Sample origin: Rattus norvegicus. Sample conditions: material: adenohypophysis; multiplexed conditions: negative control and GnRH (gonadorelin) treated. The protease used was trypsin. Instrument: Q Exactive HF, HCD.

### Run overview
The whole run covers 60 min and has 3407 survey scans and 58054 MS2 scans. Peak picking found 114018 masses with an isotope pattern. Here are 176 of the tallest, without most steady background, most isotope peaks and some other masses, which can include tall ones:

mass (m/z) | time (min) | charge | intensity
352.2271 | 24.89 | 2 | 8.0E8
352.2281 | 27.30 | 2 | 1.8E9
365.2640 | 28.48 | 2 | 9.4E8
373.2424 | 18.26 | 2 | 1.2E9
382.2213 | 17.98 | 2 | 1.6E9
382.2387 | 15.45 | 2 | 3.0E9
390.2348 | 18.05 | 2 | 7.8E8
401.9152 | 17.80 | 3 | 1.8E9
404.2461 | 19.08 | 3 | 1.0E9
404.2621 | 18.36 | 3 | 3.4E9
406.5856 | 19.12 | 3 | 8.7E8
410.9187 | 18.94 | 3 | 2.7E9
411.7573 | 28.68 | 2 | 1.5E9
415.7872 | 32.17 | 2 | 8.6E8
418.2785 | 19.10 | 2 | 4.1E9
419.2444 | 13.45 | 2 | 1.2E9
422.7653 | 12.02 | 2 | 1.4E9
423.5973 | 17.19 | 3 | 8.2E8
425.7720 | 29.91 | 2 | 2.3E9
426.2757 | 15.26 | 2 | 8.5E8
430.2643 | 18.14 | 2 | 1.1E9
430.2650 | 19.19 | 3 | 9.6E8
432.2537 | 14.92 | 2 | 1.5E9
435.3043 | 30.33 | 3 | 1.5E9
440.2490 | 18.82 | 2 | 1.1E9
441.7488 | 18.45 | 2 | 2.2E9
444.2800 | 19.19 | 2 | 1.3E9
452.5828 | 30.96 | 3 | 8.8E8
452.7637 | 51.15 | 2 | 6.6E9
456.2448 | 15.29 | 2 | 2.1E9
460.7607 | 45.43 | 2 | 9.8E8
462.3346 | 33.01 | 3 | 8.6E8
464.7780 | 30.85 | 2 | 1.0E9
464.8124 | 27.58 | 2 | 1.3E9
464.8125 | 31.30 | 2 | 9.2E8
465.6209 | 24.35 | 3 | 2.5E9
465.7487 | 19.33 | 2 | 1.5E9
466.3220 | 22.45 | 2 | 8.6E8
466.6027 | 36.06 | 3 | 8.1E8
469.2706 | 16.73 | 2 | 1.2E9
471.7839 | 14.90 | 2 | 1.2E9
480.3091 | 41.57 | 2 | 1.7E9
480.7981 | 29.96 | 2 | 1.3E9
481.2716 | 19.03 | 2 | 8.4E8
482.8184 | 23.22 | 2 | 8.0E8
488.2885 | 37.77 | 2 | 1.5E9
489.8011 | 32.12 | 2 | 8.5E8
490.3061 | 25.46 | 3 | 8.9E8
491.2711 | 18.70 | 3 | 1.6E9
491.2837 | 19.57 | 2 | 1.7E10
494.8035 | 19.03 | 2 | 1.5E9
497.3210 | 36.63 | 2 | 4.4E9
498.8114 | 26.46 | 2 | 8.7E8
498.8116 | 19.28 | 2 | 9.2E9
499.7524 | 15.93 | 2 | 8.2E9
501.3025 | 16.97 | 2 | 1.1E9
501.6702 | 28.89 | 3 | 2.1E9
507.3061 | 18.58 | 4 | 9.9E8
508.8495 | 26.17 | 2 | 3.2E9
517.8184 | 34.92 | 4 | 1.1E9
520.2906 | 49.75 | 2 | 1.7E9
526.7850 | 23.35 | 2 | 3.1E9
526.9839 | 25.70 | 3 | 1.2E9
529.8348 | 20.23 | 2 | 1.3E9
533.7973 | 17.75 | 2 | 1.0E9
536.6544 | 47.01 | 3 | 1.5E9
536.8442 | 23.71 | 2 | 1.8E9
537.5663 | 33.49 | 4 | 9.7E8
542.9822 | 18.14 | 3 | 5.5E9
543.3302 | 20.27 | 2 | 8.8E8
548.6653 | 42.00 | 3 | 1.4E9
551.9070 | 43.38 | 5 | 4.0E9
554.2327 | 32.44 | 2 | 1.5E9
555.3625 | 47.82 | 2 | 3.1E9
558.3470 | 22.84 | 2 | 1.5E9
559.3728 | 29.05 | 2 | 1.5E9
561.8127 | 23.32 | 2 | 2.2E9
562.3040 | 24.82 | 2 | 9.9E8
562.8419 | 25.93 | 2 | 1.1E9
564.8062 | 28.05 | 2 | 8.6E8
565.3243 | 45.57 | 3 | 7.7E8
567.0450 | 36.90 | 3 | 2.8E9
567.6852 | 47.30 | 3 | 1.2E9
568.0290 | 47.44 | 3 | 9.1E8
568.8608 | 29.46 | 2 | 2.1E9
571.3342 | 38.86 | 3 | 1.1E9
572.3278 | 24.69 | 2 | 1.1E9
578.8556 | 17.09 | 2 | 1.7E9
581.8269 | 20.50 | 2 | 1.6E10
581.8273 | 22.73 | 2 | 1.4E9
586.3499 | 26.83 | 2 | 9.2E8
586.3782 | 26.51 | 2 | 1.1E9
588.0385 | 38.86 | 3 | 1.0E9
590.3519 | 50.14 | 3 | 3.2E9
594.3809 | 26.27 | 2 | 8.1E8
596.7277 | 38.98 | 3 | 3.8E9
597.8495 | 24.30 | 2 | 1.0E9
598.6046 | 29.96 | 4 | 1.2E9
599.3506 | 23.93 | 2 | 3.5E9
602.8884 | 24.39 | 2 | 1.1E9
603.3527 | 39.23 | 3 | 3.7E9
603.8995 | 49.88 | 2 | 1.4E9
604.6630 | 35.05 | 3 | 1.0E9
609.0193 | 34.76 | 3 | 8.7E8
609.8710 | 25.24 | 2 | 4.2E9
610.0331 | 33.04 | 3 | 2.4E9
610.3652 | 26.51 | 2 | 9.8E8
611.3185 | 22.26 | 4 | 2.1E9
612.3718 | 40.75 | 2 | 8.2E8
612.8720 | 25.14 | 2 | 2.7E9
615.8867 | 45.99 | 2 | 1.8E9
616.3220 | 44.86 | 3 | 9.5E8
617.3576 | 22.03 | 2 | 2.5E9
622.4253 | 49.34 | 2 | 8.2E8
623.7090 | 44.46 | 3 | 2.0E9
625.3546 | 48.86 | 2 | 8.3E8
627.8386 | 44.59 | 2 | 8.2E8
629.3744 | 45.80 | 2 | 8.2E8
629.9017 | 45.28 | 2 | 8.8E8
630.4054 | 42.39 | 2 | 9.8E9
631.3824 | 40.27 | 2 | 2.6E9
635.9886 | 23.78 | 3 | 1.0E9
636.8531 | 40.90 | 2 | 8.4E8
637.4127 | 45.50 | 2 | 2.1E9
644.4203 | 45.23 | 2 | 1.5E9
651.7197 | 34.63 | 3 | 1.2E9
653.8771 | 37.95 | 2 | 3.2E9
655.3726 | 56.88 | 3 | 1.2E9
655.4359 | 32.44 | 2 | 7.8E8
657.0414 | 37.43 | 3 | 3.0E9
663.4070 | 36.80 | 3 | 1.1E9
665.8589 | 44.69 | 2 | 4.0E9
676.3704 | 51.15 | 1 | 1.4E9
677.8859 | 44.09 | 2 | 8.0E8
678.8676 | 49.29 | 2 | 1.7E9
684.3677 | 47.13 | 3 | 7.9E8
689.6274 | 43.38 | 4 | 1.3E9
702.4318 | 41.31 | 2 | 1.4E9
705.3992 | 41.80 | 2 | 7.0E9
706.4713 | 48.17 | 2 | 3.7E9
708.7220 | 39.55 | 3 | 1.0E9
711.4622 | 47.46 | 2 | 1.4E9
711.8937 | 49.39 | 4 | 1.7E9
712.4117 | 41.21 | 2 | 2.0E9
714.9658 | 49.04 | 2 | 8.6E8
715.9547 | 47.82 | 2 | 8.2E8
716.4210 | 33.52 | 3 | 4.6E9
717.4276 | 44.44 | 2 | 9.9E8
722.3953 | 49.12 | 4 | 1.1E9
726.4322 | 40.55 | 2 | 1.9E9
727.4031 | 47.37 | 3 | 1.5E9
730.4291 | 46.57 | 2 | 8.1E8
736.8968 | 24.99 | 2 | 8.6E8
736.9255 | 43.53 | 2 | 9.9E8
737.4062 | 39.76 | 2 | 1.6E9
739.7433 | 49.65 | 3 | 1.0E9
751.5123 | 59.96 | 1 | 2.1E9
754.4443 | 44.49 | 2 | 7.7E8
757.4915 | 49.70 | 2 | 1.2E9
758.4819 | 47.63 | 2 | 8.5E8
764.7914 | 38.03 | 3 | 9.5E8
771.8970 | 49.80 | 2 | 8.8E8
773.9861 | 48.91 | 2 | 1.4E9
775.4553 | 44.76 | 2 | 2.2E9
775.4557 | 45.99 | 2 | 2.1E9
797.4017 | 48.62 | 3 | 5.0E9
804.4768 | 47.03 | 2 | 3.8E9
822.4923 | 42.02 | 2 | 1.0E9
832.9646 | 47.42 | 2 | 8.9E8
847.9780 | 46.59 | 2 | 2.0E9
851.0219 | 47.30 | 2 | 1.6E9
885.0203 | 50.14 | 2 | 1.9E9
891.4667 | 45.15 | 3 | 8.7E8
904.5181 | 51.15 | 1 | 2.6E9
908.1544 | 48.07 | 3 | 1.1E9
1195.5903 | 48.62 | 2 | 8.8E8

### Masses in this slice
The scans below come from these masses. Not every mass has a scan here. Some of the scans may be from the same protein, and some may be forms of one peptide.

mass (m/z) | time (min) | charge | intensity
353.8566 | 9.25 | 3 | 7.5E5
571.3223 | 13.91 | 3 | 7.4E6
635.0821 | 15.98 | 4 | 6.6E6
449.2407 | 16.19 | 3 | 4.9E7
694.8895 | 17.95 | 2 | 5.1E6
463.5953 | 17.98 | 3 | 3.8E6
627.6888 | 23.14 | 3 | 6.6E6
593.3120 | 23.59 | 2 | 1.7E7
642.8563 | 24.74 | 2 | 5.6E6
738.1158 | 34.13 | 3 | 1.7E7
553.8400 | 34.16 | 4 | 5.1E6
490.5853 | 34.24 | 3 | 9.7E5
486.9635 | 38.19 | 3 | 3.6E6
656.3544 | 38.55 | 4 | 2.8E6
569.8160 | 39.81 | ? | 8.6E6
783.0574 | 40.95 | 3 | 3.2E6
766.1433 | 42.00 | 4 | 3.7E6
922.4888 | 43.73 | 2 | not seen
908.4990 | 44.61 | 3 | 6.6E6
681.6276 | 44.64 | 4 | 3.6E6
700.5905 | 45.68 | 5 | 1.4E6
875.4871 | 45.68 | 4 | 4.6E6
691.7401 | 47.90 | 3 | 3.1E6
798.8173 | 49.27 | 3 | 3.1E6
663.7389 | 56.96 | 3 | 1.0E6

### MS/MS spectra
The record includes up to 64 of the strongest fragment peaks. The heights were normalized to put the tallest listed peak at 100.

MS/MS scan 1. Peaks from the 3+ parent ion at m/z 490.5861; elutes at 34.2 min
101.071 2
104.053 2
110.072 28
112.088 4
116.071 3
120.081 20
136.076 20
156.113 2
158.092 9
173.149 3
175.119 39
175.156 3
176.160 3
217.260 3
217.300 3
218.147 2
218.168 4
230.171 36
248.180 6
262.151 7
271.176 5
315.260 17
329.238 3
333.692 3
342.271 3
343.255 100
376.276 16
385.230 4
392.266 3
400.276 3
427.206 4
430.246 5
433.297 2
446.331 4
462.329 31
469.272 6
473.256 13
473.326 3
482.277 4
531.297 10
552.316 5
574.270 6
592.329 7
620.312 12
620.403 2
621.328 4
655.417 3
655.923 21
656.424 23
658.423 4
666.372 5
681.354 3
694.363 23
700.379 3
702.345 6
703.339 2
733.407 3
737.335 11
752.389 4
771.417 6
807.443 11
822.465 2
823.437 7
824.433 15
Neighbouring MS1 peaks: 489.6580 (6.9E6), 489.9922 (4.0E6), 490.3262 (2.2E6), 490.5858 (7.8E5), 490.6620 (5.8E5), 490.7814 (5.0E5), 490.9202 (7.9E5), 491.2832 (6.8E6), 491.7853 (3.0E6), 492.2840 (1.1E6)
Identified fragments: 175.119 (y(1)) | 427.206 (y(3)) | 574.270 (y(4)) | 737.335 (y(5)) | 473.256 (b(2)) | 733.407 (b(4)) | 158.092 (y(1)-17) | 592.329 (a(3)) | 110.072 (H immonium) | 112.088 (R-17 immonium) | 120.081 (F immonium) | 136.076 (Y immonium) | 230.171 (tag ion)
Best match: [TMT6plex]-ENFIYFHDR
Match probability: 0.99
Competing matches: none close
Protein: Long-chain fatty acid transport protein 2 (Slc27a2, P97524)

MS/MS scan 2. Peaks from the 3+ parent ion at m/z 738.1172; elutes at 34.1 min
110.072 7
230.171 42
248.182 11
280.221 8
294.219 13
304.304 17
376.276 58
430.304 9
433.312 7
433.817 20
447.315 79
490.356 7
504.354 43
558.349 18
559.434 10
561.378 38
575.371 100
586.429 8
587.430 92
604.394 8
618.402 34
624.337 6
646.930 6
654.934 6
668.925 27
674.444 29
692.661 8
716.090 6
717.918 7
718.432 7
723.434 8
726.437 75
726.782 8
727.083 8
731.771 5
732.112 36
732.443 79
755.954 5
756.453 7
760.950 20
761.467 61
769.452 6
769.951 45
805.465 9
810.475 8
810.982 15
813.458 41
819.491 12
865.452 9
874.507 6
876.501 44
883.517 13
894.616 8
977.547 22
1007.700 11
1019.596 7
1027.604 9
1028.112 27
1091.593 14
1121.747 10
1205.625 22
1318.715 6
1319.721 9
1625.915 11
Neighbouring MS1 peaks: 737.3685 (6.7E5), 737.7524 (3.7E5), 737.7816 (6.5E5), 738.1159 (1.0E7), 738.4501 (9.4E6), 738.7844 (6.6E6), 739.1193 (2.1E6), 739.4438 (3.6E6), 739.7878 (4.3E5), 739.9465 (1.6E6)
Identified fragments: 376.276 (y(1)) | 447.315 (y(2)) | 575.371 (y(3)) | 674.444 (y(4)) | 761.467 (y(5)) | 876.501 (y(6)) | 977.547 (y(7)) | 1091.593 (y(8)) | 1205.625 (y(9)) | 1318.715 (y(10)) | 1625.915 (y(13)) | 813.458 (y(13)^2) | 587.430 (b(1)) | 294.219 (b(1)^2) | 894.616 (b(4)) | 1007.700 (b(5)) | 504.354 (b(5)^2) | 1121.747 (b(6)) | 561.378 (b(6)^2) | 618.402 (b(7)^2) | 668.925 (b(8)^2) | 726.437 (b(9)^2) | 769.951 (b(10)^2) | 819.491 (b(11)^2) | 883.517 (b(12)^2) | 558.349 (y(3)-17) | 717.918 (b(9)-17^2) | 760.950 (b(10)-18^2) | 810.475 (b(11)-18^2) | 810.982 (b(11)-17^2) | 874.507 (b(12)-18^2) | 559.434 (a(1)) | 732.112 (precursor-18^3) | 732.443 (precursor-17^3) | 230.171 (tag ion) | 1319.721 (y(10) iso1)
Best match: [TMT6plex]-K[TMT6plex]PPLLNNTDSVQAK[TMT6plex]
Match probability: 0.99
Competing matches: none close
Protein: Poly [ADP-ribose] polymerase 1 (Parp1, P27008)

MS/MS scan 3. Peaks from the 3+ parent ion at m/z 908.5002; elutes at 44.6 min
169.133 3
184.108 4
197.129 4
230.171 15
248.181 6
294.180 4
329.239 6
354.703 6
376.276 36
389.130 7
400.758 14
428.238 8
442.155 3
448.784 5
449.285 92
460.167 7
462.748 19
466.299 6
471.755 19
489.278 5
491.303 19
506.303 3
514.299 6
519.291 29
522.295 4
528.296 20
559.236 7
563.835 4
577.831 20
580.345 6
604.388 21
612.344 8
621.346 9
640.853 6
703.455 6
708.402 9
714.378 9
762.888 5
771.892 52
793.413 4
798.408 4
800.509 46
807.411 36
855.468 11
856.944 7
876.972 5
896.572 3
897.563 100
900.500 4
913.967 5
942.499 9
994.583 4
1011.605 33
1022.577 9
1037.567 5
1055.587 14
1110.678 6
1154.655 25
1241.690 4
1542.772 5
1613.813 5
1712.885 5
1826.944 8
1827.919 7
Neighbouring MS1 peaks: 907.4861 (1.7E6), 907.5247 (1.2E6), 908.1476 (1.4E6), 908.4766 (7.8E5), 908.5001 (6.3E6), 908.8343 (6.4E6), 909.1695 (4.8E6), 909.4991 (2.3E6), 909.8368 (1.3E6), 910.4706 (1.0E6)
Identified fragments: 376.276 (y(1)) | 491.303 (y(2)) | 604.388 (y(3)) | 703.455 (y(4)) | 800.509 (y(5)) | 400.758 (y(5)^2) | 897.563 (y(6)) | 449.285 (y(6)^2) | 1011.605 (y(7)) | 506.303 (y(7)^2) | 1110.678 (y(8)) | 329.239 (b(1)) | 466.299 (b(2)) | 580.345 (b(3)) | 708.402 (b(4)) | 354.703 (b(4)^2) | 855.468 (b(5)) | 428.238 (b(5)^2) | 942.499 (b(6)) | 471.755 (b(6)^2) | 1055.587 (b(7)) | 528.296 (b(7)^2) | 1154.655 (b(8)) | 577.831 (b(8)^2) | 1241.690 (b(9)) | 621.346 (b(9)^2) | 714.378 (b(11)^2) | 1542.772 (b(12)) | 771.892 (b(12)^2) | 1613.813 (b(13)) | 807.411 (b(13)^2) | 1712.885 (b(14)) | 856.944 (b(14)^2) | 913.967 (b(15)^2) | 294.180 (y(3)-17^2) | 994.583 (y(7)-17) | 462.748 (b(6)-18^2) | 1037.567 (b(7)-18) | 519.291 (b(7)-18^2) | 612.344 (b(9)-18^2) | 640.853 (b(10)-18^2) | 762.888 (b(12)-18^2) | 798.408 (b(13)-18^2) | 169.133 (internal PV-28) | 197.129 (internal PV) | 389.130 (internal SGED) | 522.295 (internal PPVID) | 230.171 (tag ion)
Best match: [TMT6plex]-VHNQFSLVSGEDAVNPPVIDK[TMT6plex]
Match probability: 0.99
Competing matches: none close
Protein: Vacuolar protein sorting 13 homolog C (Vps13c, A0A8I5ZMR7)

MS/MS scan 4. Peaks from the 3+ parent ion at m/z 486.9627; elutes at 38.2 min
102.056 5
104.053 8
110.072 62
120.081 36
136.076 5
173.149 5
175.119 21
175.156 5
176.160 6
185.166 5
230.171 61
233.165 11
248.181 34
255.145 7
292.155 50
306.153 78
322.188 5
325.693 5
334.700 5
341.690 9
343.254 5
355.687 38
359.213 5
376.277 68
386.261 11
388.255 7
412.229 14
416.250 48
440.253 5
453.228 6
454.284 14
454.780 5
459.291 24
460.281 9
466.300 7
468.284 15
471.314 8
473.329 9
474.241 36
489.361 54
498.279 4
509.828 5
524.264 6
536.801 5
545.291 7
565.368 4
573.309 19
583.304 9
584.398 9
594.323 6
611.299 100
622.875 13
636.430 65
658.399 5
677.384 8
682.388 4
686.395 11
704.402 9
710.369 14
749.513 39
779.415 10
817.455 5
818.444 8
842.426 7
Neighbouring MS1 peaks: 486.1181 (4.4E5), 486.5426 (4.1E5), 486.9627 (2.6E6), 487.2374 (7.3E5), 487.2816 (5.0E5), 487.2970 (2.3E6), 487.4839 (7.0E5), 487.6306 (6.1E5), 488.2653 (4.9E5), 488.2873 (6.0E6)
Identified fragments: 376.277 (y(1)) | 489.361 (y(2)) | 636.430 (y(3)) | 749.513 (y(4)) | 359.213 (b(1)) | 474.241 (b(2)) | 611.299 (b(3)) | 306.153 (b(3)^2) | 710.369 (b(4)) | 355.687 (b(4)^2) | 412.229 (b(5)^2) | 583.304 (a(3)) | 102.056 (E immonium) | 110.072 (H immonium) | 120.081 (F immonium) | 230.171 (tag ion)
Best match: [TMT6plex]-EDHVLFIK[TMT6plex]
Match probability: 0.99
Competing matches: none close
Protein: Proteasome activator complex subunit 4 (Psme4, A0A0G2KAX0)

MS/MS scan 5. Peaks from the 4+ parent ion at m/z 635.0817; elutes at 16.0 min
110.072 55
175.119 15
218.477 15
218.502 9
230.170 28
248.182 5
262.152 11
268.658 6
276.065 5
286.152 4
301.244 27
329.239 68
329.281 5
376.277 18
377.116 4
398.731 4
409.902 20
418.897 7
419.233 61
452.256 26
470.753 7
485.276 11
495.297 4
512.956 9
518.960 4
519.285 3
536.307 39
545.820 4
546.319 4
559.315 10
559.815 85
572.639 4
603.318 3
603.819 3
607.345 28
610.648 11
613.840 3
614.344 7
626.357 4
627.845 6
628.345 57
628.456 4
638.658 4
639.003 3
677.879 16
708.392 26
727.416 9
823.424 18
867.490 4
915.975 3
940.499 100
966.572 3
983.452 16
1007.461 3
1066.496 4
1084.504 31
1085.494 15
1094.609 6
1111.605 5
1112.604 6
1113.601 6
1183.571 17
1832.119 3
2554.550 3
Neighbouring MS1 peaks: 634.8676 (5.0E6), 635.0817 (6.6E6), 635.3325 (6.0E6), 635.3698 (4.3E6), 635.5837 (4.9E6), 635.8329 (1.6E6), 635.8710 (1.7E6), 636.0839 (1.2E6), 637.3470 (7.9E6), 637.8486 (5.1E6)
Identified fragments: 376.277 (y(1)) | 536.307 (y(2)) | 268.658 (y(2)^2) | 607.345 (y(3)) | 708.392 (y(4)) | 823.424 (y(5)) | 983.452 (y(6)) | 1084.504 (y(7)) | 1183.571 (y(8)) | 495.297 (b(6)^2) | 559.815 (b(7)^2) | 628.345 (b(8)^2) | 419.233 (b(8)^3) | 677.879 (b(9)^2) | 452.256 (b(9)^3) | 727.416 (b(10)^2) | 485.276 (b(10)^3) | 518.960 (b(11)^3) | 610.648 (b(13)^3) | 519.285 (y(2)-17) | 1066.496 (y(7)-18) | 276.065 (internal C[Carbamidomethyl]D) | 377.116 (internal TC[Carbamidomethyl]D) | 110.072 (H immonium) | 230.170 (tag ion)
Best match: [TMT6plex]-K[TMT6plex]GSGSNEHVVTC[Carbamidomethyl]DTAC[Carbamidomethyl]K[TMT6plex]
Match probability: 0.99
Competing matches: none close
Protein: Transmembrane protein 214 (Tmem214, A1L1L2)

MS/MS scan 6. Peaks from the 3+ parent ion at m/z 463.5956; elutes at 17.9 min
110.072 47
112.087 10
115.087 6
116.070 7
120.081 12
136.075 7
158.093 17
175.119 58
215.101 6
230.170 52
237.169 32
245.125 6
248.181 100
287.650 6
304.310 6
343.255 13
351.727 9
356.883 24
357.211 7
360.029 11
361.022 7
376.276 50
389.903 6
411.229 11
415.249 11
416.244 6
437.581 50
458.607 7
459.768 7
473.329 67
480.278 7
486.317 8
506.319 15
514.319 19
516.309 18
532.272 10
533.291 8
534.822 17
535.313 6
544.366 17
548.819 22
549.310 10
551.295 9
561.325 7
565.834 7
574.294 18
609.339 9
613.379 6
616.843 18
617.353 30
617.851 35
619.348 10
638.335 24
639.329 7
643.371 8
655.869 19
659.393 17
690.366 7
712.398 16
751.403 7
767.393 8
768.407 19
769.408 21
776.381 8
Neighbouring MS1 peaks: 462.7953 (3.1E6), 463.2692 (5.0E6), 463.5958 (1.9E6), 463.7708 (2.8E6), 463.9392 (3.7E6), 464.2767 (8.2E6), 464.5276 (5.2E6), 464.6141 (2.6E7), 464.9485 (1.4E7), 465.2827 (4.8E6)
Identified fragments: 175.119 (y(1)) | 574.294 (y(5)) | 287.650 (y(5)^2) | 776.381 (y(7)) | 415.249 (b(2)) | 514.319 (b(3)) | 613.379 (b(4)) | 158.093 (y(1)-17) | 486.317 (a(3)) | 112.087 (R-17 immonium) | 230.170 (tag ion)
Best match: [TMT6plex]-ANVVTTPSTNR
Match probability: 0.90
Competing matches: none close
Protein: K Homology domain-containing protein (Ankhd1, A0ABK0LAD1)

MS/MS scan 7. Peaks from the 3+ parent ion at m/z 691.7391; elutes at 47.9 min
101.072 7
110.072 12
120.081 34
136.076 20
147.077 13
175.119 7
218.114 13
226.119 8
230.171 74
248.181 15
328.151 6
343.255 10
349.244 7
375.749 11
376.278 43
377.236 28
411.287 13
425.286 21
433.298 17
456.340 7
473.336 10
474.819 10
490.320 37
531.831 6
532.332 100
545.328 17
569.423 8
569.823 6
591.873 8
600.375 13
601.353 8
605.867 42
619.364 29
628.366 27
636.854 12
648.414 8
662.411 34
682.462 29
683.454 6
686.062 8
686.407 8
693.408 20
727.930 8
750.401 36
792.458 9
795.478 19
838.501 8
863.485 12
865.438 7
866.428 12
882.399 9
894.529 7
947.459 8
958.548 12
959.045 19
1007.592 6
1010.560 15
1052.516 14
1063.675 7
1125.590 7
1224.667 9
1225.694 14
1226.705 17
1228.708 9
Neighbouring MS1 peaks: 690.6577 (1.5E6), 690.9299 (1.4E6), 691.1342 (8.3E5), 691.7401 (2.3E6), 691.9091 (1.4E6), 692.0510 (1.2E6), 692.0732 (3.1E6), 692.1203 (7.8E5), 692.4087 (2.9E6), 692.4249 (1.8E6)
Identified fragments: 376.278 (y(1)) | 490.320 (y(2)) | 619.364 (y(3)) | 750.401 (y(4)) | 863.485 (y(5)) | 1010.560 (y(6)) | 1125.590 (y(7)) | 1224.667 (y(8)) | 375.749 (b(2)^2) | 425.286 (b(3)^2) | 474.819 (b(4)^2) | 1063.675 (b(5)) | 532.332 (b(5)^2) | 605.867 (b(6)^2) | 662.411 (b(7)^2) | 727.930 (b(8)^2) | 792.458 (b(9)^2) | 601.353 (y(3)-18) | 686.062 (precursor-17^3) | 120.081 (F immonium) | 136.076 (Y immonium) | 230.171 (tag ion)
Best match: [TMT6plex]-K[TMT6plex]YVVDFLMENK[TMT6plex]
Match probability: 0.99
Competing matches: none close
Protein: Translation initiation factor eIF2B subunit gamma (Eif2b3, P70541)

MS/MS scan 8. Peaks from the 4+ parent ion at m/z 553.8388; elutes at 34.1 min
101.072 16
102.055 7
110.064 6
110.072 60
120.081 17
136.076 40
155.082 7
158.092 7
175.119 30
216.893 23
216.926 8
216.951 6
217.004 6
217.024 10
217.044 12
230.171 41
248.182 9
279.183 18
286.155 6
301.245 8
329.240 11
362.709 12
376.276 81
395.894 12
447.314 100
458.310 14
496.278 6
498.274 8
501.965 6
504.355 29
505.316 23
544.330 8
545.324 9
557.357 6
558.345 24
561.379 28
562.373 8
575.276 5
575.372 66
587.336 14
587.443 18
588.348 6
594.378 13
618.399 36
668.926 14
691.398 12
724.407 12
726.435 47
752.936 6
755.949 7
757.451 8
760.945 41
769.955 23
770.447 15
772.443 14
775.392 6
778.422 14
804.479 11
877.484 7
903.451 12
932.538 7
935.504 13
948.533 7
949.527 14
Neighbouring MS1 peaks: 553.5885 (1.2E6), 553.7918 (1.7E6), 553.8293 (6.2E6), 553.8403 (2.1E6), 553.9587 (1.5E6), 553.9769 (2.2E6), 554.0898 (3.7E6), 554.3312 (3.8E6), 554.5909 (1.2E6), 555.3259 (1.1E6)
Same neutral mass as scan 2, in a different charge state and at about the same time. Recurring here: scan 2's b(6)^2, b(7)^2, b(8)^2, b(9)^2, b(10)^2, y(1), y(2) and y(3).
Identified fragments: 376.276 (y(1)) | 447.314 (y(2)) | 575.372 (y(3)) | 504.355 (b(5)^2) | 561.379 (b(6)^2) | 618.399 (b(7)^2) | 668.926 (b(8)^2) | 726.435 (b(9)^2) | 769.955 (b(10)^2) | 558.345 (y(3)-17) | 760.945 (b(10)-18^2) | 101.072 (Q immonium) | 230.171 (tag ion)
Best match: [TMT6plex]-K[TMT6plex]PPLLNNTDSVQAK[TMT6plex]
Match probability: 0.99
Competing matches: none close
Protein: Poly [ADP-ribose] polymerase 1 (Parp1, P27008)
Likely interfering peptide: [TMT6plex]-LQETAYHELVAR (3+), giving 175.119 (y(1)) | 458.310 (y(4)) | 724.407 (y(6)) | 772.443 (b(5)) | 935.504 (b(6))

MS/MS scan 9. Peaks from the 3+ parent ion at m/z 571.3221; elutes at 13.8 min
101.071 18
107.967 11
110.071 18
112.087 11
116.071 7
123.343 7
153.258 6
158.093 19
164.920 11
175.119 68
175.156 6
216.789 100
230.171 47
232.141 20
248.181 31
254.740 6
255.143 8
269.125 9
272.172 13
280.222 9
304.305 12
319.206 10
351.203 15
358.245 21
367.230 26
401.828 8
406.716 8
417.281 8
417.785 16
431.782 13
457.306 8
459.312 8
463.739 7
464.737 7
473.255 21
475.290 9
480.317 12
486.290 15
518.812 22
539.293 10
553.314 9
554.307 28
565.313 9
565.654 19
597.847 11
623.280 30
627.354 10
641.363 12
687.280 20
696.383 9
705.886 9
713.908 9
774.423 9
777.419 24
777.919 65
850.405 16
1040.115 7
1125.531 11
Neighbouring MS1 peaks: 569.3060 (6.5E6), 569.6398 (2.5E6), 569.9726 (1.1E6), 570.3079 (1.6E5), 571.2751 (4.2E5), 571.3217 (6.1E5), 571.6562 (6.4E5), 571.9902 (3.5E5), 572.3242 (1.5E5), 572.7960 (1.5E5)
Identified fragments: 175.119 (y(1)) | 850.405 (y(8)) | 1125.531 (y(10)) | 358.245 (b(2)^2) | 431.782 (b(3)^2) | 475.290 (b(4)^2) | 518.812 (b(5)^2) | 597.847 (b(7)^2) | 641.363 (b(8)^2) | 158.093 (y(1)-17) | 696.383 (b(9)-18^2) | 565.313 (precursor-18^3) | 565.654 (precursor-17^3) | 101.071 (Q immonium) | 112.087 (R-17 immonium) | 230.171 (tag ion)
Best match: [TMT6plex]-K[TMT6plex]QFSSASSQQR
Match probability: 0.99
Competing matches: none close
Protein: Translation initiation factor eIF2B subunit gamma (Eif2b3, P70541)

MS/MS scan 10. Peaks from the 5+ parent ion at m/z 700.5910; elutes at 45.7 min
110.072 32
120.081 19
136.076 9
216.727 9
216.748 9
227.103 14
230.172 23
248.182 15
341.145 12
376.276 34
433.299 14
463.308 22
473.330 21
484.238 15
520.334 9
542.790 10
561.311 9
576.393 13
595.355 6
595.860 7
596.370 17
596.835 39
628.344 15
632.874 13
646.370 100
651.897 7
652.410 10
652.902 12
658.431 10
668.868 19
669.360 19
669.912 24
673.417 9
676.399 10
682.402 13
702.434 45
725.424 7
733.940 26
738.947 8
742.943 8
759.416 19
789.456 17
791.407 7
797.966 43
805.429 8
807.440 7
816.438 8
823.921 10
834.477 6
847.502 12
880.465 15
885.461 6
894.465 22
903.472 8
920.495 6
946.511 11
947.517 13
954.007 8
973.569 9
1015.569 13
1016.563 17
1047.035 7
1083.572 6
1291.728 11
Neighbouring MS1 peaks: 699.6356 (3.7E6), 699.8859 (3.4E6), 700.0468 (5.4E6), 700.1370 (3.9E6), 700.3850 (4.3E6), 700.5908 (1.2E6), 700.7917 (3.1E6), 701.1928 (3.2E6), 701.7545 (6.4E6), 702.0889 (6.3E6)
Identified fragments: 376.276 (y(1)) | 463.308 (y(2)) | 576.393 (y(3)) | 834.477 (y(5)) | 596.370 (y(6)^2) | 669.912 (y(7)^2) | 733.940 (y(8)^2) | 797.966 (y(9)^2) | 847.502 (y(10)^2) | 561.311 (b(5)^2) | 596.835 (b(6)^2) | 1291.728 (b(7)) | 646.370 (b(7)^2) | 759.416 (b(9)^2) | 816.438 (b(10)^2) | 903.472 (b(12)^2) | 725.424 (y(8)-17^2) | 789.456 (y(9)-17^2) | 807.440 (b(10)-18^2) | 894.465 (b(12)-18^2) | 227.103 (internal PE) | 341.145 (internal PEN) | 120.081 (F immonium) | 230.172 (tag ion)
Best match: [TMT6plex]-EK[TMT6plex]EEFAVPENSSVQQFK[TMT6plex]EEISK[TMT6plex]
Match probability: 0.99
Competing matches: none close
Protein: Ubiquilin-1 (Ubqln1, Q9JJP9)

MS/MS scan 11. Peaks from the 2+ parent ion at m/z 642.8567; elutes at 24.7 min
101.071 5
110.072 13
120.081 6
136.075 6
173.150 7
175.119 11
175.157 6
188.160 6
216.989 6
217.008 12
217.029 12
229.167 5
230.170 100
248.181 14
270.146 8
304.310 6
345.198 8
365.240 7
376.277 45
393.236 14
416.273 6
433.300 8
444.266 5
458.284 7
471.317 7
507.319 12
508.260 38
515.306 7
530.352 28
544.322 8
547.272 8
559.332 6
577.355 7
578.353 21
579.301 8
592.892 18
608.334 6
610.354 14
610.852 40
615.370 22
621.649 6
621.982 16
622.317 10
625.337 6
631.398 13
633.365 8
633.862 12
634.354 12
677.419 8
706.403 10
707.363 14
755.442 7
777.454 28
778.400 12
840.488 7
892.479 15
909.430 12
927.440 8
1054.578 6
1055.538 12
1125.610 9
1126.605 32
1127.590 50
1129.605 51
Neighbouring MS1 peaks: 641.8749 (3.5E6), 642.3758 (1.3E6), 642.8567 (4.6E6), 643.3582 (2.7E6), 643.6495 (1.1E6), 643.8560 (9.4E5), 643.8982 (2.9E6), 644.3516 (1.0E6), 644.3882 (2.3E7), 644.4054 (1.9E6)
Identified fragments: 376.277 (y(1)) | 507.319 (y(2)) | 578.353 (y(3)) | 706.403 (y(4)) | 777.454 (y(5)) | 892.479 (y(6)) | 393.236 (b(1)) | 508.260 (b(2)) | 579.301 (b(3)) | 707.363 (b(4)) | 778.400 (b(5)) | 909.430 (b(6)) | 345.198 (y(4)-17^2) | 365.240 (a(1)) | 633.862 (precursor-18^2) | 101.071 (Q immonium) | 136.075 (Y immonium) | 230.170 (tag ion)
Best match: [TMT6plex]-YDAQAMK[TMT6plex]
Match probability: 0.99
Competing matches: none close
Protein: Lipid scramblase CLPTM1L (Clptm1l, A6JUX5)

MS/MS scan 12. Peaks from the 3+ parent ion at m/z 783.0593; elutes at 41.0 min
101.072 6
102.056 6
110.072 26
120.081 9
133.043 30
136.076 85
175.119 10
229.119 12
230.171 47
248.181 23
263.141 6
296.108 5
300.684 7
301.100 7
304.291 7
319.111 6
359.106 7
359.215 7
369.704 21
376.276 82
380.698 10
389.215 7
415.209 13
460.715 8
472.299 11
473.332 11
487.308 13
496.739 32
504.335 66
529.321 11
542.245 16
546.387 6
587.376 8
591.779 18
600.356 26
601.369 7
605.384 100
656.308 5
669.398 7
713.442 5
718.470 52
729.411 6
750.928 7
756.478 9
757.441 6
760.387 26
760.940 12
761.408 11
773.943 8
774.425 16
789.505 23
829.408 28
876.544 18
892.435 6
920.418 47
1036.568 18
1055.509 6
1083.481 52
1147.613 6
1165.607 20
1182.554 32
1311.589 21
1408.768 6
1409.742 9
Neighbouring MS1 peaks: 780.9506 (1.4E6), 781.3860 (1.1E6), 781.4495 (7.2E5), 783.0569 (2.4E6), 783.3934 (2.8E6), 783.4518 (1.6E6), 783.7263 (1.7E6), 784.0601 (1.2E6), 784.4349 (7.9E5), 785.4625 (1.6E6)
Identified fragments: 376.276 (y(1)) | 504.335 (y(2)) | 605.384 (y(3)) | 718.470 (y(4)) | 789.505 (y(5)) | 876.544 (y(6)) | 1036.568 (y(7)) | 1165.607 (y(8)) | 359.215 (b(1)) | 472.299 (b(2)) | 529.321 (b(3)) | 600.356 (b(4)) | 760.387 (b(5)) | 920.418 (b(6)) | 1083.481 (b(7)) | 1182.554 (b(8)) | 1311.589 (b(9)) | 487.308 (y(2)-17) | 587.376 (y(3)-18) | 1409.742 (y(10)-18) | 229.119 (internal VE) | 263.141 (internal YV) | 101.072 (Q immonium) | 102.056 (E immonium) | 133.043 (C(cam) immonium) | 136.076 (Y immonium) | 230.171 (tag ion)
Best match: [TMT6plex]-EIGAC[Carbamidomethyl]C[Carbamidomethyl]YVEC[Carbamidomethyl]SALTQK[TMT6plex]
Match probability: 0.99
Competing matches: none close
Protein: Rho-related GTP-binding protein RhoQ (Rhoq, Q9JJL4)

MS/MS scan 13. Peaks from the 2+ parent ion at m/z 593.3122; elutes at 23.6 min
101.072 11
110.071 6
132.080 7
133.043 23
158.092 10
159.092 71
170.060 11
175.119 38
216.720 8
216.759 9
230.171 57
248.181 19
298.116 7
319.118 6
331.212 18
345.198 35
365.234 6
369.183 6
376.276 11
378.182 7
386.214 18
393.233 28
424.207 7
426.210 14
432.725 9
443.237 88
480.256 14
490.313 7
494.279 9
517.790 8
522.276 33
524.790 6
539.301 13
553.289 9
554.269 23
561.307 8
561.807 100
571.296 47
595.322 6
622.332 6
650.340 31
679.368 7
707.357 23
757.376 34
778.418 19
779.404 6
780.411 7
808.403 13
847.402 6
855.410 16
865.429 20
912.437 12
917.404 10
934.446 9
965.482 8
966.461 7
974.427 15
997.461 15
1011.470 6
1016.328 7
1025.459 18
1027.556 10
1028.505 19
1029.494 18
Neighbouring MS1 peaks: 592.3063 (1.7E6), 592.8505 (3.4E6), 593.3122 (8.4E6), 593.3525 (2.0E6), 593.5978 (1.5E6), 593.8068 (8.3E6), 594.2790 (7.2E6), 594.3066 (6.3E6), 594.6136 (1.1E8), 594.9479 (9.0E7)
Identified fragments: 175.119 (y(1)) | 331.212 (b(1)) | 494.279 (b(2)) | 595.322 (b(3)) | 855.410 (b(5)) | 912.437 (b(6)) | 158.092 (y(1)-17) | 230.171 (tag ion)
Best match: [TMT6plex]-TYTMEGVR
Match probability: 0.90
Competing matches: none close
Protein: Kinesin-like protein (Kif3b, A0ABK0LAF7)

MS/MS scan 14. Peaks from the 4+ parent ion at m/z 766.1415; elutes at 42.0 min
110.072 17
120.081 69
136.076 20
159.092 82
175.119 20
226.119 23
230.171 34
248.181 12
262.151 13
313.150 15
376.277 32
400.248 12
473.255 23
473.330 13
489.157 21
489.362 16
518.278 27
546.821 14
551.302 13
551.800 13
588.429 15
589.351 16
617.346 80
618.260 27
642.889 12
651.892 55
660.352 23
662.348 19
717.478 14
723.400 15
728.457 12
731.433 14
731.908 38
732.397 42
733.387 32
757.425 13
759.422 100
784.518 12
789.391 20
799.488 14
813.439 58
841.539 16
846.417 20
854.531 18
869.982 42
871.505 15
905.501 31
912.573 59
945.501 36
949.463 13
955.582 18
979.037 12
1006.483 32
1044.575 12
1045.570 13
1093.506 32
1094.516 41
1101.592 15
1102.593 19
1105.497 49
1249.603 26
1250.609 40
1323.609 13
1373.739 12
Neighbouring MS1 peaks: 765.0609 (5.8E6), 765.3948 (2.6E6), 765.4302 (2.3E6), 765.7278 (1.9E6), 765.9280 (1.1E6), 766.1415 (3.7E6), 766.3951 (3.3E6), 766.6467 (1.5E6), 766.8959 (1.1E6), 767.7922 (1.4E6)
Identified fragments: 376.277 (y(1)) | 489.362 (y(2)) | 588.429 (y(3)) | 717.478 (y(4)) | 854.531 (y(5)) | 955.582 (y(6)) | 546.821 (y(7)^2) | 651.892 (y(9)^2) | 731.908 (y(10)^2) | 813.439 (y(11)^2) | 869.982 (y(12)^2) | 905.501 (y(13)^2) | 979.037 (y(14)^2) | 518.278 (b(4)) | 617.346 (b(5)) | 789.391 (b(7)) | 846.417 (b(8)) | 1105.497 (b(11)) | 1323.609 (b(13)) | 642.889 (y(9)-18^2) | 723.400 (y(10)-17^2) | 589.351 (a(5)) | 110.072 (H immonium) | 120.081 (F immonium) | 136.076 (Y immonium) | 230.171 (tag ion)
Best match: [TMT6plex]-GSSGVN[Deamidated]GGSGDFALYC[Carbamidomethyl]PLHTHEVLK[TMT6plex]
Match probability: 0.95
Competing matches: none close
Protein: Tripartite motif-containing 66 (Trim66, F1M6Z0)

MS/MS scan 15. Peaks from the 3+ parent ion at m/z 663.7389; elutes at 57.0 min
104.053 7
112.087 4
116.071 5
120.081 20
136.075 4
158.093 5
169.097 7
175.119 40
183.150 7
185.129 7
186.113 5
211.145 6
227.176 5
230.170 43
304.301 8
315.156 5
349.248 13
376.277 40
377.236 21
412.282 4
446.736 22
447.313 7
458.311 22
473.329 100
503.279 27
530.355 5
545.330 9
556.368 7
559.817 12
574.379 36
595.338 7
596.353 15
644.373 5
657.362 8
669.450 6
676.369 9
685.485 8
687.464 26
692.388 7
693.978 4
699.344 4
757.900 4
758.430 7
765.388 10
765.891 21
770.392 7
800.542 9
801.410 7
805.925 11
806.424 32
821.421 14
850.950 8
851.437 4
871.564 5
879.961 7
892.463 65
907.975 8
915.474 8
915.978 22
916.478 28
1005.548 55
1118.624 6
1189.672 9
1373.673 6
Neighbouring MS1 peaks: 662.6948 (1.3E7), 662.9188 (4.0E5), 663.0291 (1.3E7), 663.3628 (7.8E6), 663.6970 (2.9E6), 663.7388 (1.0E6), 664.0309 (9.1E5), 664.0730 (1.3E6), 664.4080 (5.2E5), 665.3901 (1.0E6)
Identified fragments: 376.277 (y(1)) | 473.329 (y(2)) | 574.379 (y(3)) | 687.464 (y(4)) | 800.542 (y(5)) | 692.388 (b(4)) | 821.421 (b(5)) | 892.463 (b(6)) | 1005.548 (b(7)) | 1118.624 (b(8)) | 1189.672 (b(9)) | 556.368 (y(3)-18) | 669.450 (y(4)-18) | 412.282 (b(2)-18) | 185.129 (internal AI) | 227.176 (internal II) | 120.081 (F immonium) | 230.170 (tag ion)
Best match: [TMT6plex]-TVFDEAIIAILTPK[TMT6plex]
Match probability: 0.99
Competing matches: none close
Protein: Rho-related GTP-binding protein RhoQ (Rhoq, Q9JJL4)

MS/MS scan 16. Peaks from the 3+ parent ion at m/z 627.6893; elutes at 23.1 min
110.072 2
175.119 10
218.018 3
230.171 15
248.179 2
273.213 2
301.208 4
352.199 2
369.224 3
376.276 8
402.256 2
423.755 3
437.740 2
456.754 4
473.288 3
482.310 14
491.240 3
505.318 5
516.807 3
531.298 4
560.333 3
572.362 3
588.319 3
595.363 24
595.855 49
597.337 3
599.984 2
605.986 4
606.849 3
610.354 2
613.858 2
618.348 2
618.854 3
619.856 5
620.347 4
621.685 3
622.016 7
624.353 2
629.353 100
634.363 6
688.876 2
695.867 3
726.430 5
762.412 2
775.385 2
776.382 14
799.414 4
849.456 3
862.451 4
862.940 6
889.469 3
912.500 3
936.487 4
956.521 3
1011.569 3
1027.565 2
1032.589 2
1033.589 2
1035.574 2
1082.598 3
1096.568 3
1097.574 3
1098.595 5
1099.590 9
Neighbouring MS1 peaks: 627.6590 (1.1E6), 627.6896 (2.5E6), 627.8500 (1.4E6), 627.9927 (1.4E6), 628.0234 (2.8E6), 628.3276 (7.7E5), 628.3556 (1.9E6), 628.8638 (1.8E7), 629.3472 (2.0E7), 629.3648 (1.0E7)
Identified fragments: 376.276 (y(1)) | 505.318 (y(2)) | 634.363 (y(3)) | 762.412 (y(4)) | 849.456 (y(5)) | 936.487 (y(6)) | 618.348 (y(9)^2) | 423.755 (b(5)^2) | 473.288 (b(6)^2) | 516.807 (b(7)^2) | 624.353 (b(9)^2) | 688.876 (b(10)^2) | 629.353 (b(3)-17) | 621.685 (precursor-18^3) | 622.016 (precursor-17^3) | 230.171 (tag ion) | 618.854 (y(9)^2 iso1)
Best match: [TMT6plex]-RYPTVVSSQEEK[TMT6plex]
Match probability: 0.99
Competing matches: none close
Protein: K Homology domain-containing protein (Ankhd1, A0ABK0LAD1)

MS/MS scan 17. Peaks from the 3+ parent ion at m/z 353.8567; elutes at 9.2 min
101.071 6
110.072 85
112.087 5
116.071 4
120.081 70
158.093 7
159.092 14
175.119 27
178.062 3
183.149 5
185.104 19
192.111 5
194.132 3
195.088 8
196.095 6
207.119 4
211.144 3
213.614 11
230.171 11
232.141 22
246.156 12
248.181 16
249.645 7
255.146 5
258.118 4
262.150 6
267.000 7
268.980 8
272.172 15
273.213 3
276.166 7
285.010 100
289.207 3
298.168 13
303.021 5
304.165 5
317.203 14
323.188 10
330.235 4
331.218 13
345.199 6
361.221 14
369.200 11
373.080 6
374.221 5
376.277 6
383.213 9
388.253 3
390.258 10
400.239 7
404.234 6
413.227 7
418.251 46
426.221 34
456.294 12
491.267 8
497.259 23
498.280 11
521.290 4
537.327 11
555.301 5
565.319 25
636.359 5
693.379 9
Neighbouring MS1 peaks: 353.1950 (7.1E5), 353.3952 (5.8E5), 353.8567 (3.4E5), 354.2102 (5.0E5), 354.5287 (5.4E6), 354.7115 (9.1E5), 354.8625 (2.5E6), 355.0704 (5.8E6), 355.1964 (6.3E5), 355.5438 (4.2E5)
Identified fragments: 175.119 (y(1)) | 246.156 (y(2)) | 383.213 (y(3)) | 192.111 (y(3)^2) | 317.203 (b(1)) | 404.234 (b(2)) | 491.267 (b(3)) | 158.093 (y(1)-17) | 289.207 (a(1)) | 110.072 (H immonium) | 112.087 (R-17 immonium) | 159.092 (W immonium) | 230.171 (tag ion)
Best match: [TMT6plex]-SSSWHAR
Match probability: 0.95
Competing matches: none close
Protein: Proteasome activator complex subunit 4 (Psme4, A0A0G2KAX0)
Likely interfering peptide: [TMT6plex]-STFAGHGR (3+), giving 232.141 (y(2)) | 369.200 (y(3)) | 418.251 (b(2)) | 426.221 (y(4)) | 497.259 (y(5)) | 565.319 (b(3)) | 636.359 (b(4)) | 693.379 (b(5))

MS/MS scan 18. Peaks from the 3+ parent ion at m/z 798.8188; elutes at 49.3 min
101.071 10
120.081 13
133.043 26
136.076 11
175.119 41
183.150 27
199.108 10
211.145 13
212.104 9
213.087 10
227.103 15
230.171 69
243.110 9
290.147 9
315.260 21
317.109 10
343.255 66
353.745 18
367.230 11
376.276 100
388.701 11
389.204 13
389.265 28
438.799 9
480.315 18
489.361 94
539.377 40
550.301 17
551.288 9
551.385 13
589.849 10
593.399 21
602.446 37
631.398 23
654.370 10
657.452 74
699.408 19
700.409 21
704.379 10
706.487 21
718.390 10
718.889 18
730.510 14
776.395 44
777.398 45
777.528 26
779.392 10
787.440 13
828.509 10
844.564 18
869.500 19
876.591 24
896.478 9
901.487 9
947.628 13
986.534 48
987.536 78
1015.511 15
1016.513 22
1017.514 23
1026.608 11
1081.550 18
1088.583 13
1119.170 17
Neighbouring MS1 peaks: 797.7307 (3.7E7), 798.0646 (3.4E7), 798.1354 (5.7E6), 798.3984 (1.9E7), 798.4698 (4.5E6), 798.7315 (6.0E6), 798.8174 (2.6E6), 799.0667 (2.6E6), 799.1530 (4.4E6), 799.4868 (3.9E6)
Identified fragments: 376.276 (y(1)) | 489.361 (y(2)) | 657.452 (y(4)) | 1026.608 (y(14)^2) | 343.255 (b(1)) | 704.379 (b(4)) | 1081.550 (b(7)) | 869.500 (b(11)^2) | 315.260 (a(1)) | 136.076 (Y immonium) | 230.171 (tag ion)
Best match: [TMT6plex]-ITMEVYDLVSK[TMT6plex]PAIK[TMT6plex]
Match probability: 0.90
Competing matches: none close
Protein: CD48 antigen (Cd48, P10252)

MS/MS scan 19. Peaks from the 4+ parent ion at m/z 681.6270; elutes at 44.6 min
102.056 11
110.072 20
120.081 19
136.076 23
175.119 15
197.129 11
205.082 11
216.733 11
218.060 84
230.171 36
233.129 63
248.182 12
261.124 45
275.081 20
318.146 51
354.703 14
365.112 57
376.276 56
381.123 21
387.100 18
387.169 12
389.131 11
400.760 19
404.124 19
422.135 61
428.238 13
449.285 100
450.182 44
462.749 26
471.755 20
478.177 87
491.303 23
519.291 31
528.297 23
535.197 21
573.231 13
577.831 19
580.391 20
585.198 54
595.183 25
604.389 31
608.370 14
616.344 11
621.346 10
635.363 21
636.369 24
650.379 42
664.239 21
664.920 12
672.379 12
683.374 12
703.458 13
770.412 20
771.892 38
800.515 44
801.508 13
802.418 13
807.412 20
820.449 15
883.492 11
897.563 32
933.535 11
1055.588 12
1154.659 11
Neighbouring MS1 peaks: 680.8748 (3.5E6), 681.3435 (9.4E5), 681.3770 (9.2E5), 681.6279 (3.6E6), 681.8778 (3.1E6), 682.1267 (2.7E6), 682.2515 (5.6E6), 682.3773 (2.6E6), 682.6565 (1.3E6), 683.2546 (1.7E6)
Same neutral mass as scan 3, in a different charge state and at about the same time. Shared peaks include that scan's y(1), y(2), y(3), y(4), y(5), y(5)^2, y(6) and y(6)^2.
Identified fragments: 376.276 (y(1)) | 491.303 (y(2)) | 604.389 (y(3)) | 703.458 (y(4)) | 800.515 (y(5)) | 400.760 (y(5)^2) | 897.563 (y(6)) | 449.285 (y(6)^2) | 354.703 (b(4)^2) | 428.238 (b(5)^2) | 471.755 (b(6)^2) | 1055.588 (b(7)) | 528.297 (b(7)^2) | 1154.659 (b(8)) | 577.831 (b(8)^2) | 621.346 (b(9)^2) | 771.892 (b(12)^2) | 807.412 (b(13)^2) | 462.749 (b(6)-18^2) | 519.291 (b(7)-18^2) | 389.131 (internal SGED) | 102.056 (E immonium) | 110.072 (H immonium) | 120.081 (F immonium) | 230.171 (tag ion)
Best match: [TMT6plex]-VHNQFSLVSGEDAVNPPVIDK[TMT6plex]
Match probability: 0.99
Competing matches: none close
Protein: Vacuolar protein sorting 13 homolog C (Vps13c, A0A8I5ZMR7)

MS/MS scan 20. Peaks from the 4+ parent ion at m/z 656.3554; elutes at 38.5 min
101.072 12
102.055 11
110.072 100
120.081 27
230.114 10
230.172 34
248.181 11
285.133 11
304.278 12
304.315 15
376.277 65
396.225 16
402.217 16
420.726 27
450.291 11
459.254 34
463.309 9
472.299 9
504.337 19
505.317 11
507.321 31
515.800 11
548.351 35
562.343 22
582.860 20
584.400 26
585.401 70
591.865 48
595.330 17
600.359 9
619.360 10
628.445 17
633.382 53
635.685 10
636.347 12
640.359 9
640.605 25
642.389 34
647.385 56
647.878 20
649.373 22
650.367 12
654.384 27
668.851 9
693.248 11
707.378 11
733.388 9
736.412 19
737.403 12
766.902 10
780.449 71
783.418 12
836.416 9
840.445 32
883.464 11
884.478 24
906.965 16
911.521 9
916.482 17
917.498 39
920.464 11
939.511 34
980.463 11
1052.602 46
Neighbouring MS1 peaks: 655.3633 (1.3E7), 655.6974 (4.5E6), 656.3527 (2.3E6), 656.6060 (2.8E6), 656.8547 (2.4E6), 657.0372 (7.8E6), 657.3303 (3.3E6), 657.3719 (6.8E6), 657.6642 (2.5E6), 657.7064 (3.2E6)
Identified fragments: 376.277 (y(1)) | 507.321 (y(2)) | 654.384 (y(3)) | 396.225 (y(4)^2) | 472.299 (b(2)) | 600.359 (b(3)) | 766.902 (b(9)^2) | 916.482 (b(12)^2) | 636.347 (b(7)-17^2) | 640.359 (precursor-64^4) | 101.072 (Q immonium) | 102.055 (E immonium) | 110.072 (H immonium) | 120.081 (F immonium) | 230.172 (tag ion) | 640.605 (precursor-64^4 iso1)
Best match: [TMT6plex]-LEQM[Oxidation]PSK[TMT6plex]EDAVEHFMK[TMT6plex]
Match probability: 0.90
Competing matches: none close
Protein: Poly [ADP-ribose] polymerase 1 (Parp1, P27008)
Likely interfering peptide: [TMT6plex]-GDGPVQGVIHFEQK[TMT6plex] (3+), giving 402.217 (b(2)) | 504.337 (y(2)) | 633.382 (y(3)) | 780.449 (y(4)) | 783.418 (b(6)) | 840.445 (b(7)) | 939.511 (b(8)) | 1052.602 (b(9))

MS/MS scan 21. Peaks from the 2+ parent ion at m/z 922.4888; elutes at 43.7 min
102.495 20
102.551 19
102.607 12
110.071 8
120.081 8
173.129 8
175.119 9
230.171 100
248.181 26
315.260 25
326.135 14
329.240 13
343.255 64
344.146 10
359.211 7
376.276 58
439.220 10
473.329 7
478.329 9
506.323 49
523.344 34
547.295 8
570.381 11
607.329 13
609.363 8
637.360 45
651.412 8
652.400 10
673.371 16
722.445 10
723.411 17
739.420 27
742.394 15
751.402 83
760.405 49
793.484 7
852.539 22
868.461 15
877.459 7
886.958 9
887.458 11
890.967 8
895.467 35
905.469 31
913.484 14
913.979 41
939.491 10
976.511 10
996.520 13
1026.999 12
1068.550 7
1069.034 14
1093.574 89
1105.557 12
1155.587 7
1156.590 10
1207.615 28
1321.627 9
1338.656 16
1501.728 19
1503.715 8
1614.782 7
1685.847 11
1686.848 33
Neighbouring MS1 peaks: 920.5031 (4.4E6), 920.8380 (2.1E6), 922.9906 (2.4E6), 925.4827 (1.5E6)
Identified fragments: 376.276 (y(1)) | 523.344 (y(2)) | 739.420 (y(4)) | 868.461 (y(5)) | 939.491 (y(6)) | 996.520 (y(7)) | 1093.574 (y(8)) | 547.295 (y(8)^2) | 1207.615 (y(9)) | 1338.656 (y(10)) | 1501.728 (y(11)) | 343.255 (b(1)) | 506.323 (b(2)) | 637.360 (b(3)) | 751.402 (b(4)) | 905.469 (b(6)) | 976.511 (b(7)) | 1105.557 (b(8)) | 1321.627 (b(10)) | 887.458 (b(6)-18) | 315.260 (a(1)) | 609.363 (a(3)) | 723.411 (a(4)) | 913.484 (precursor-18^2) | 913.979 (precursor-17^2) | 120.081 (F immonium) | 230.171 (tag ion)
Best match: [TMT6plex]-LYMNPGAESEFK[TMT6plex]
Match probability: 0.99
Competing matches: none close
Protein: Vacuolar protein sorting 13 homolog C (Vps13c, A0A8I5ZMR7)

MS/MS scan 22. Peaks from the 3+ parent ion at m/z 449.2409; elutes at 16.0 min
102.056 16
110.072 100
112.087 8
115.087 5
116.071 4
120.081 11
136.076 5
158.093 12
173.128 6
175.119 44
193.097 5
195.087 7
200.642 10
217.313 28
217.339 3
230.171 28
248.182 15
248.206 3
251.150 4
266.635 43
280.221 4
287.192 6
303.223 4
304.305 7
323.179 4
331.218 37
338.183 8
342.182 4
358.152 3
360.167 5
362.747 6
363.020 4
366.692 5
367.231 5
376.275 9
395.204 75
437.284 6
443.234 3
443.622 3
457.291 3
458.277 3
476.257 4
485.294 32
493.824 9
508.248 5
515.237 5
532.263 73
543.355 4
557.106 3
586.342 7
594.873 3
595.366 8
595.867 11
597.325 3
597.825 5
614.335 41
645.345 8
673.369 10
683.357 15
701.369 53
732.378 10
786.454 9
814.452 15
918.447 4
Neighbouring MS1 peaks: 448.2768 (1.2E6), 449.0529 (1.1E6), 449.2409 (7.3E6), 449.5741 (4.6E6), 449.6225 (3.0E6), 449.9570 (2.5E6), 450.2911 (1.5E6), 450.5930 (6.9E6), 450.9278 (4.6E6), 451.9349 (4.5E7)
Identified fragments: 175.119 (y(1)) | 338.183 (y(2)) | 395.204 (y(3)) | 532.263 (y(4)) | 266.635 (y(4)^2) | 645.345 (y(5)) | 323.179 (y(5)^2) | 732.378 (y(6)) | 366.692 (y(6)^2) | 918.447 (y(8)) | 508.248 (y(9)^2) | 331.218 (b(1)) | 485.294 (b(3)) | 614.335 (b(4)) | 701.369 (b(5)) | 814.452 (b(6)) | 476.257 (b(7)^2) | 158.093 (y(1)-17) | 515.237 (y(4)-17) | 683.357 (b(5)-18) | 303.223 (a(1)) | 457.291 (a(3)) | 586.342 (a(4)) | 673.369 (a(5)) | 786.454 (a(6)) | 443.234 (precursor-18^3) | 195.087 (internal HG) | 251.150 (internal LH) | 358.152 (internal HGY) | 102.056 (E immonium) | 110.072 (H immonium) | 112.087 (R-17 immonium) | 136.076 (Y immonium) | 230.171 (tag ion)
Best match: [TMT6plex]-TPGESLHGYR
Match probability: 0.99
Competing matches: none close
Protein: Transmembrane protein 214 (Tmem214, A1L1L2)

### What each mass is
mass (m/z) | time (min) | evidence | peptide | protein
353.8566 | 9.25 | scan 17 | [TMT6plex]-SSSWHAR | Psme4
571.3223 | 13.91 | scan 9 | [TMT6plex]-K[TMT6plex]QFSSASSQQR | Eif2b3
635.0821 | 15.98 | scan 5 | [TMT6plex]-K[TMT6plex]GSGSNEHVVTC[Carbamidomethyl]DTAC[Carbamidomethyl]K[TMT6plex] | Tmem214
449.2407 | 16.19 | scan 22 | [TMT6plex]-TPGESLHGYR | Tmem214
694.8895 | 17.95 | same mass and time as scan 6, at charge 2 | [TMT6plex]-ANVVTTPSTNR | Ankhd1
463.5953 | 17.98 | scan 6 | [TMT6plex]-ANVVTTPSTNR | Ankhd1
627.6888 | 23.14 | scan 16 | [TMT6plex]-RYPTVVSSQEEK[TMT6plex] | Ankhd1
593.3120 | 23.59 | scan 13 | [TMT6plex]-TYTMEGVR | Kif3b
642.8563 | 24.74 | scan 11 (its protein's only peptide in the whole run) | [TMT6plex]-YDAQAMK[TMT6plex] | Clptm1l (rests on one peptide)
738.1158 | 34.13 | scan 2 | [TMT6plex]-K[TMT6plex]PPLLNNTDSVQAK[TMT6plex] | Parp1
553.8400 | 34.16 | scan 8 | [TMT6plex]-K[TMT6plex]PPLLNNTDSVQAK[TMT6plex] | Parp1
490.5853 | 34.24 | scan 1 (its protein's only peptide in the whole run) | [TMT6plex]-ENFIYFHDR | Slc27a2 (rests on one peptide)
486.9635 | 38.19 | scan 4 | [TMT6plex]-EDHVLFIK[TMT6plex] | Psme4
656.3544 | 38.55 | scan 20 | [TMT6plex]-LEQM[Oxidation]PSK[TMT6plex]EDAVEHFMK[TMT6plex] | Parp1
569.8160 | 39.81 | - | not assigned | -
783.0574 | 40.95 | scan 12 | [TMT6plex]-EIGAC[Carbamidomethyl]C[Carbamidomethyl]YVEC[Carbamidomethyl]SALTQK[TMT6plex] | Rhoq
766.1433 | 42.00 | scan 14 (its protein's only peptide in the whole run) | [TMT6plex]-GSSGVN[Deamidated]GGSGDFALYC[Carbamidomethyl]PLHTHEVLK[TMT6plex] | Trim66 (rests on one peptide)
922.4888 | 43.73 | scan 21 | [TMT6plex]-LYMNPGAESEFK[TMT6plex] | Vps13c
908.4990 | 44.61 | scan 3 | [TMT6plex]-VHNQFSLVSGEDAVNPPVIDK[TMT6plex] | Vps13c
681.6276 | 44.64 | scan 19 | [TMT6plex]-VHNQFSLVSGEDAVNPPVIDK[TMT6plex] | Vps13c
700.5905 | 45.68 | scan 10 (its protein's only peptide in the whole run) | [TMT6plex]-EK[TMT6plex]EEFAVPENSSVQQFK[TMT6plex]EEISK[TMT6plex] | Ubqln1 (rests on one peptide)
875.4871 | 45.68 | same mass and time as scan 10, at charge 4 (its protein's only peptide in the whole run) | [TMT6plex]-EK[TMT6plex]EEFAVPENSSVQQFK[TMT6plex]EEISK[TMT6plex] | Ubqln1 (rests on one peptide)
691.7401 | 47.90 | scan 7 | [TMT6plex]-K[TMT6plex]YVVDFLMENK[TMT6plex] | Eif2b3
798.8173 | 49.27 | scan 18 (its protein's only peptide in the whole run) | [TMT6plex]-ITMEVYDLVSK[TMT6plex]PAIK[TMT6plex] | Cd48 (rests on one peptide)
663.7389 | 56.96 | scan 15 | [TMT6plex]-TVFDEAIIAILTPK[TMT6plex] | Rhoq

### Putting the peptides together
- Scans 2, 8 and 20: 2 peptides of Poly [ADP-ribose] polymerase 1 (Parp1, P27008). These scans cover residues 601-616 and 748-761 of its 1014 residues.
- Scans 3, 19 and 21: 2 peptides of Vacuolar protein sorting 13 homolog C (Vps13c, A0A8I5ZMR7). These scans cover residues 282-293 and 1246-1266 of its 3718 residues.
- Scans 4 and 17: 2 peptides of Proteasome activator complex subunit 4 (Psme4, A0A0G2KAX0). These scans cover residues 93-100 and 1674-1680 of its 1865 residues.
- Scans 5 and 22: 2 peptides of Transmembrane protein 214 (Tmem214, A1L1L2). These scans cover residues 209-218 and 451-467 of its 685 residues.
- Scans 6 and 16: 2 peptides of K Homology domain-containing protein (Ankhd1, A0ABK0LAD1). These scans cover residues 1523-1533 and 1617-1628 of its 2540 residues.
- Scans 7 and 9: 2 peptides of Translation initiation factor eIF2B subunit gamma (Eif2b3, P70541). These scans cover residues 209-219 and 235-245 of its 452 residues.
- Scans 12 and 15: 2 peptides of Rho-related GTP-binding protein RhoQ (Rhoq, Q9JJL4). These scans cover residues 154-169 and 173-186 of its 205 residues.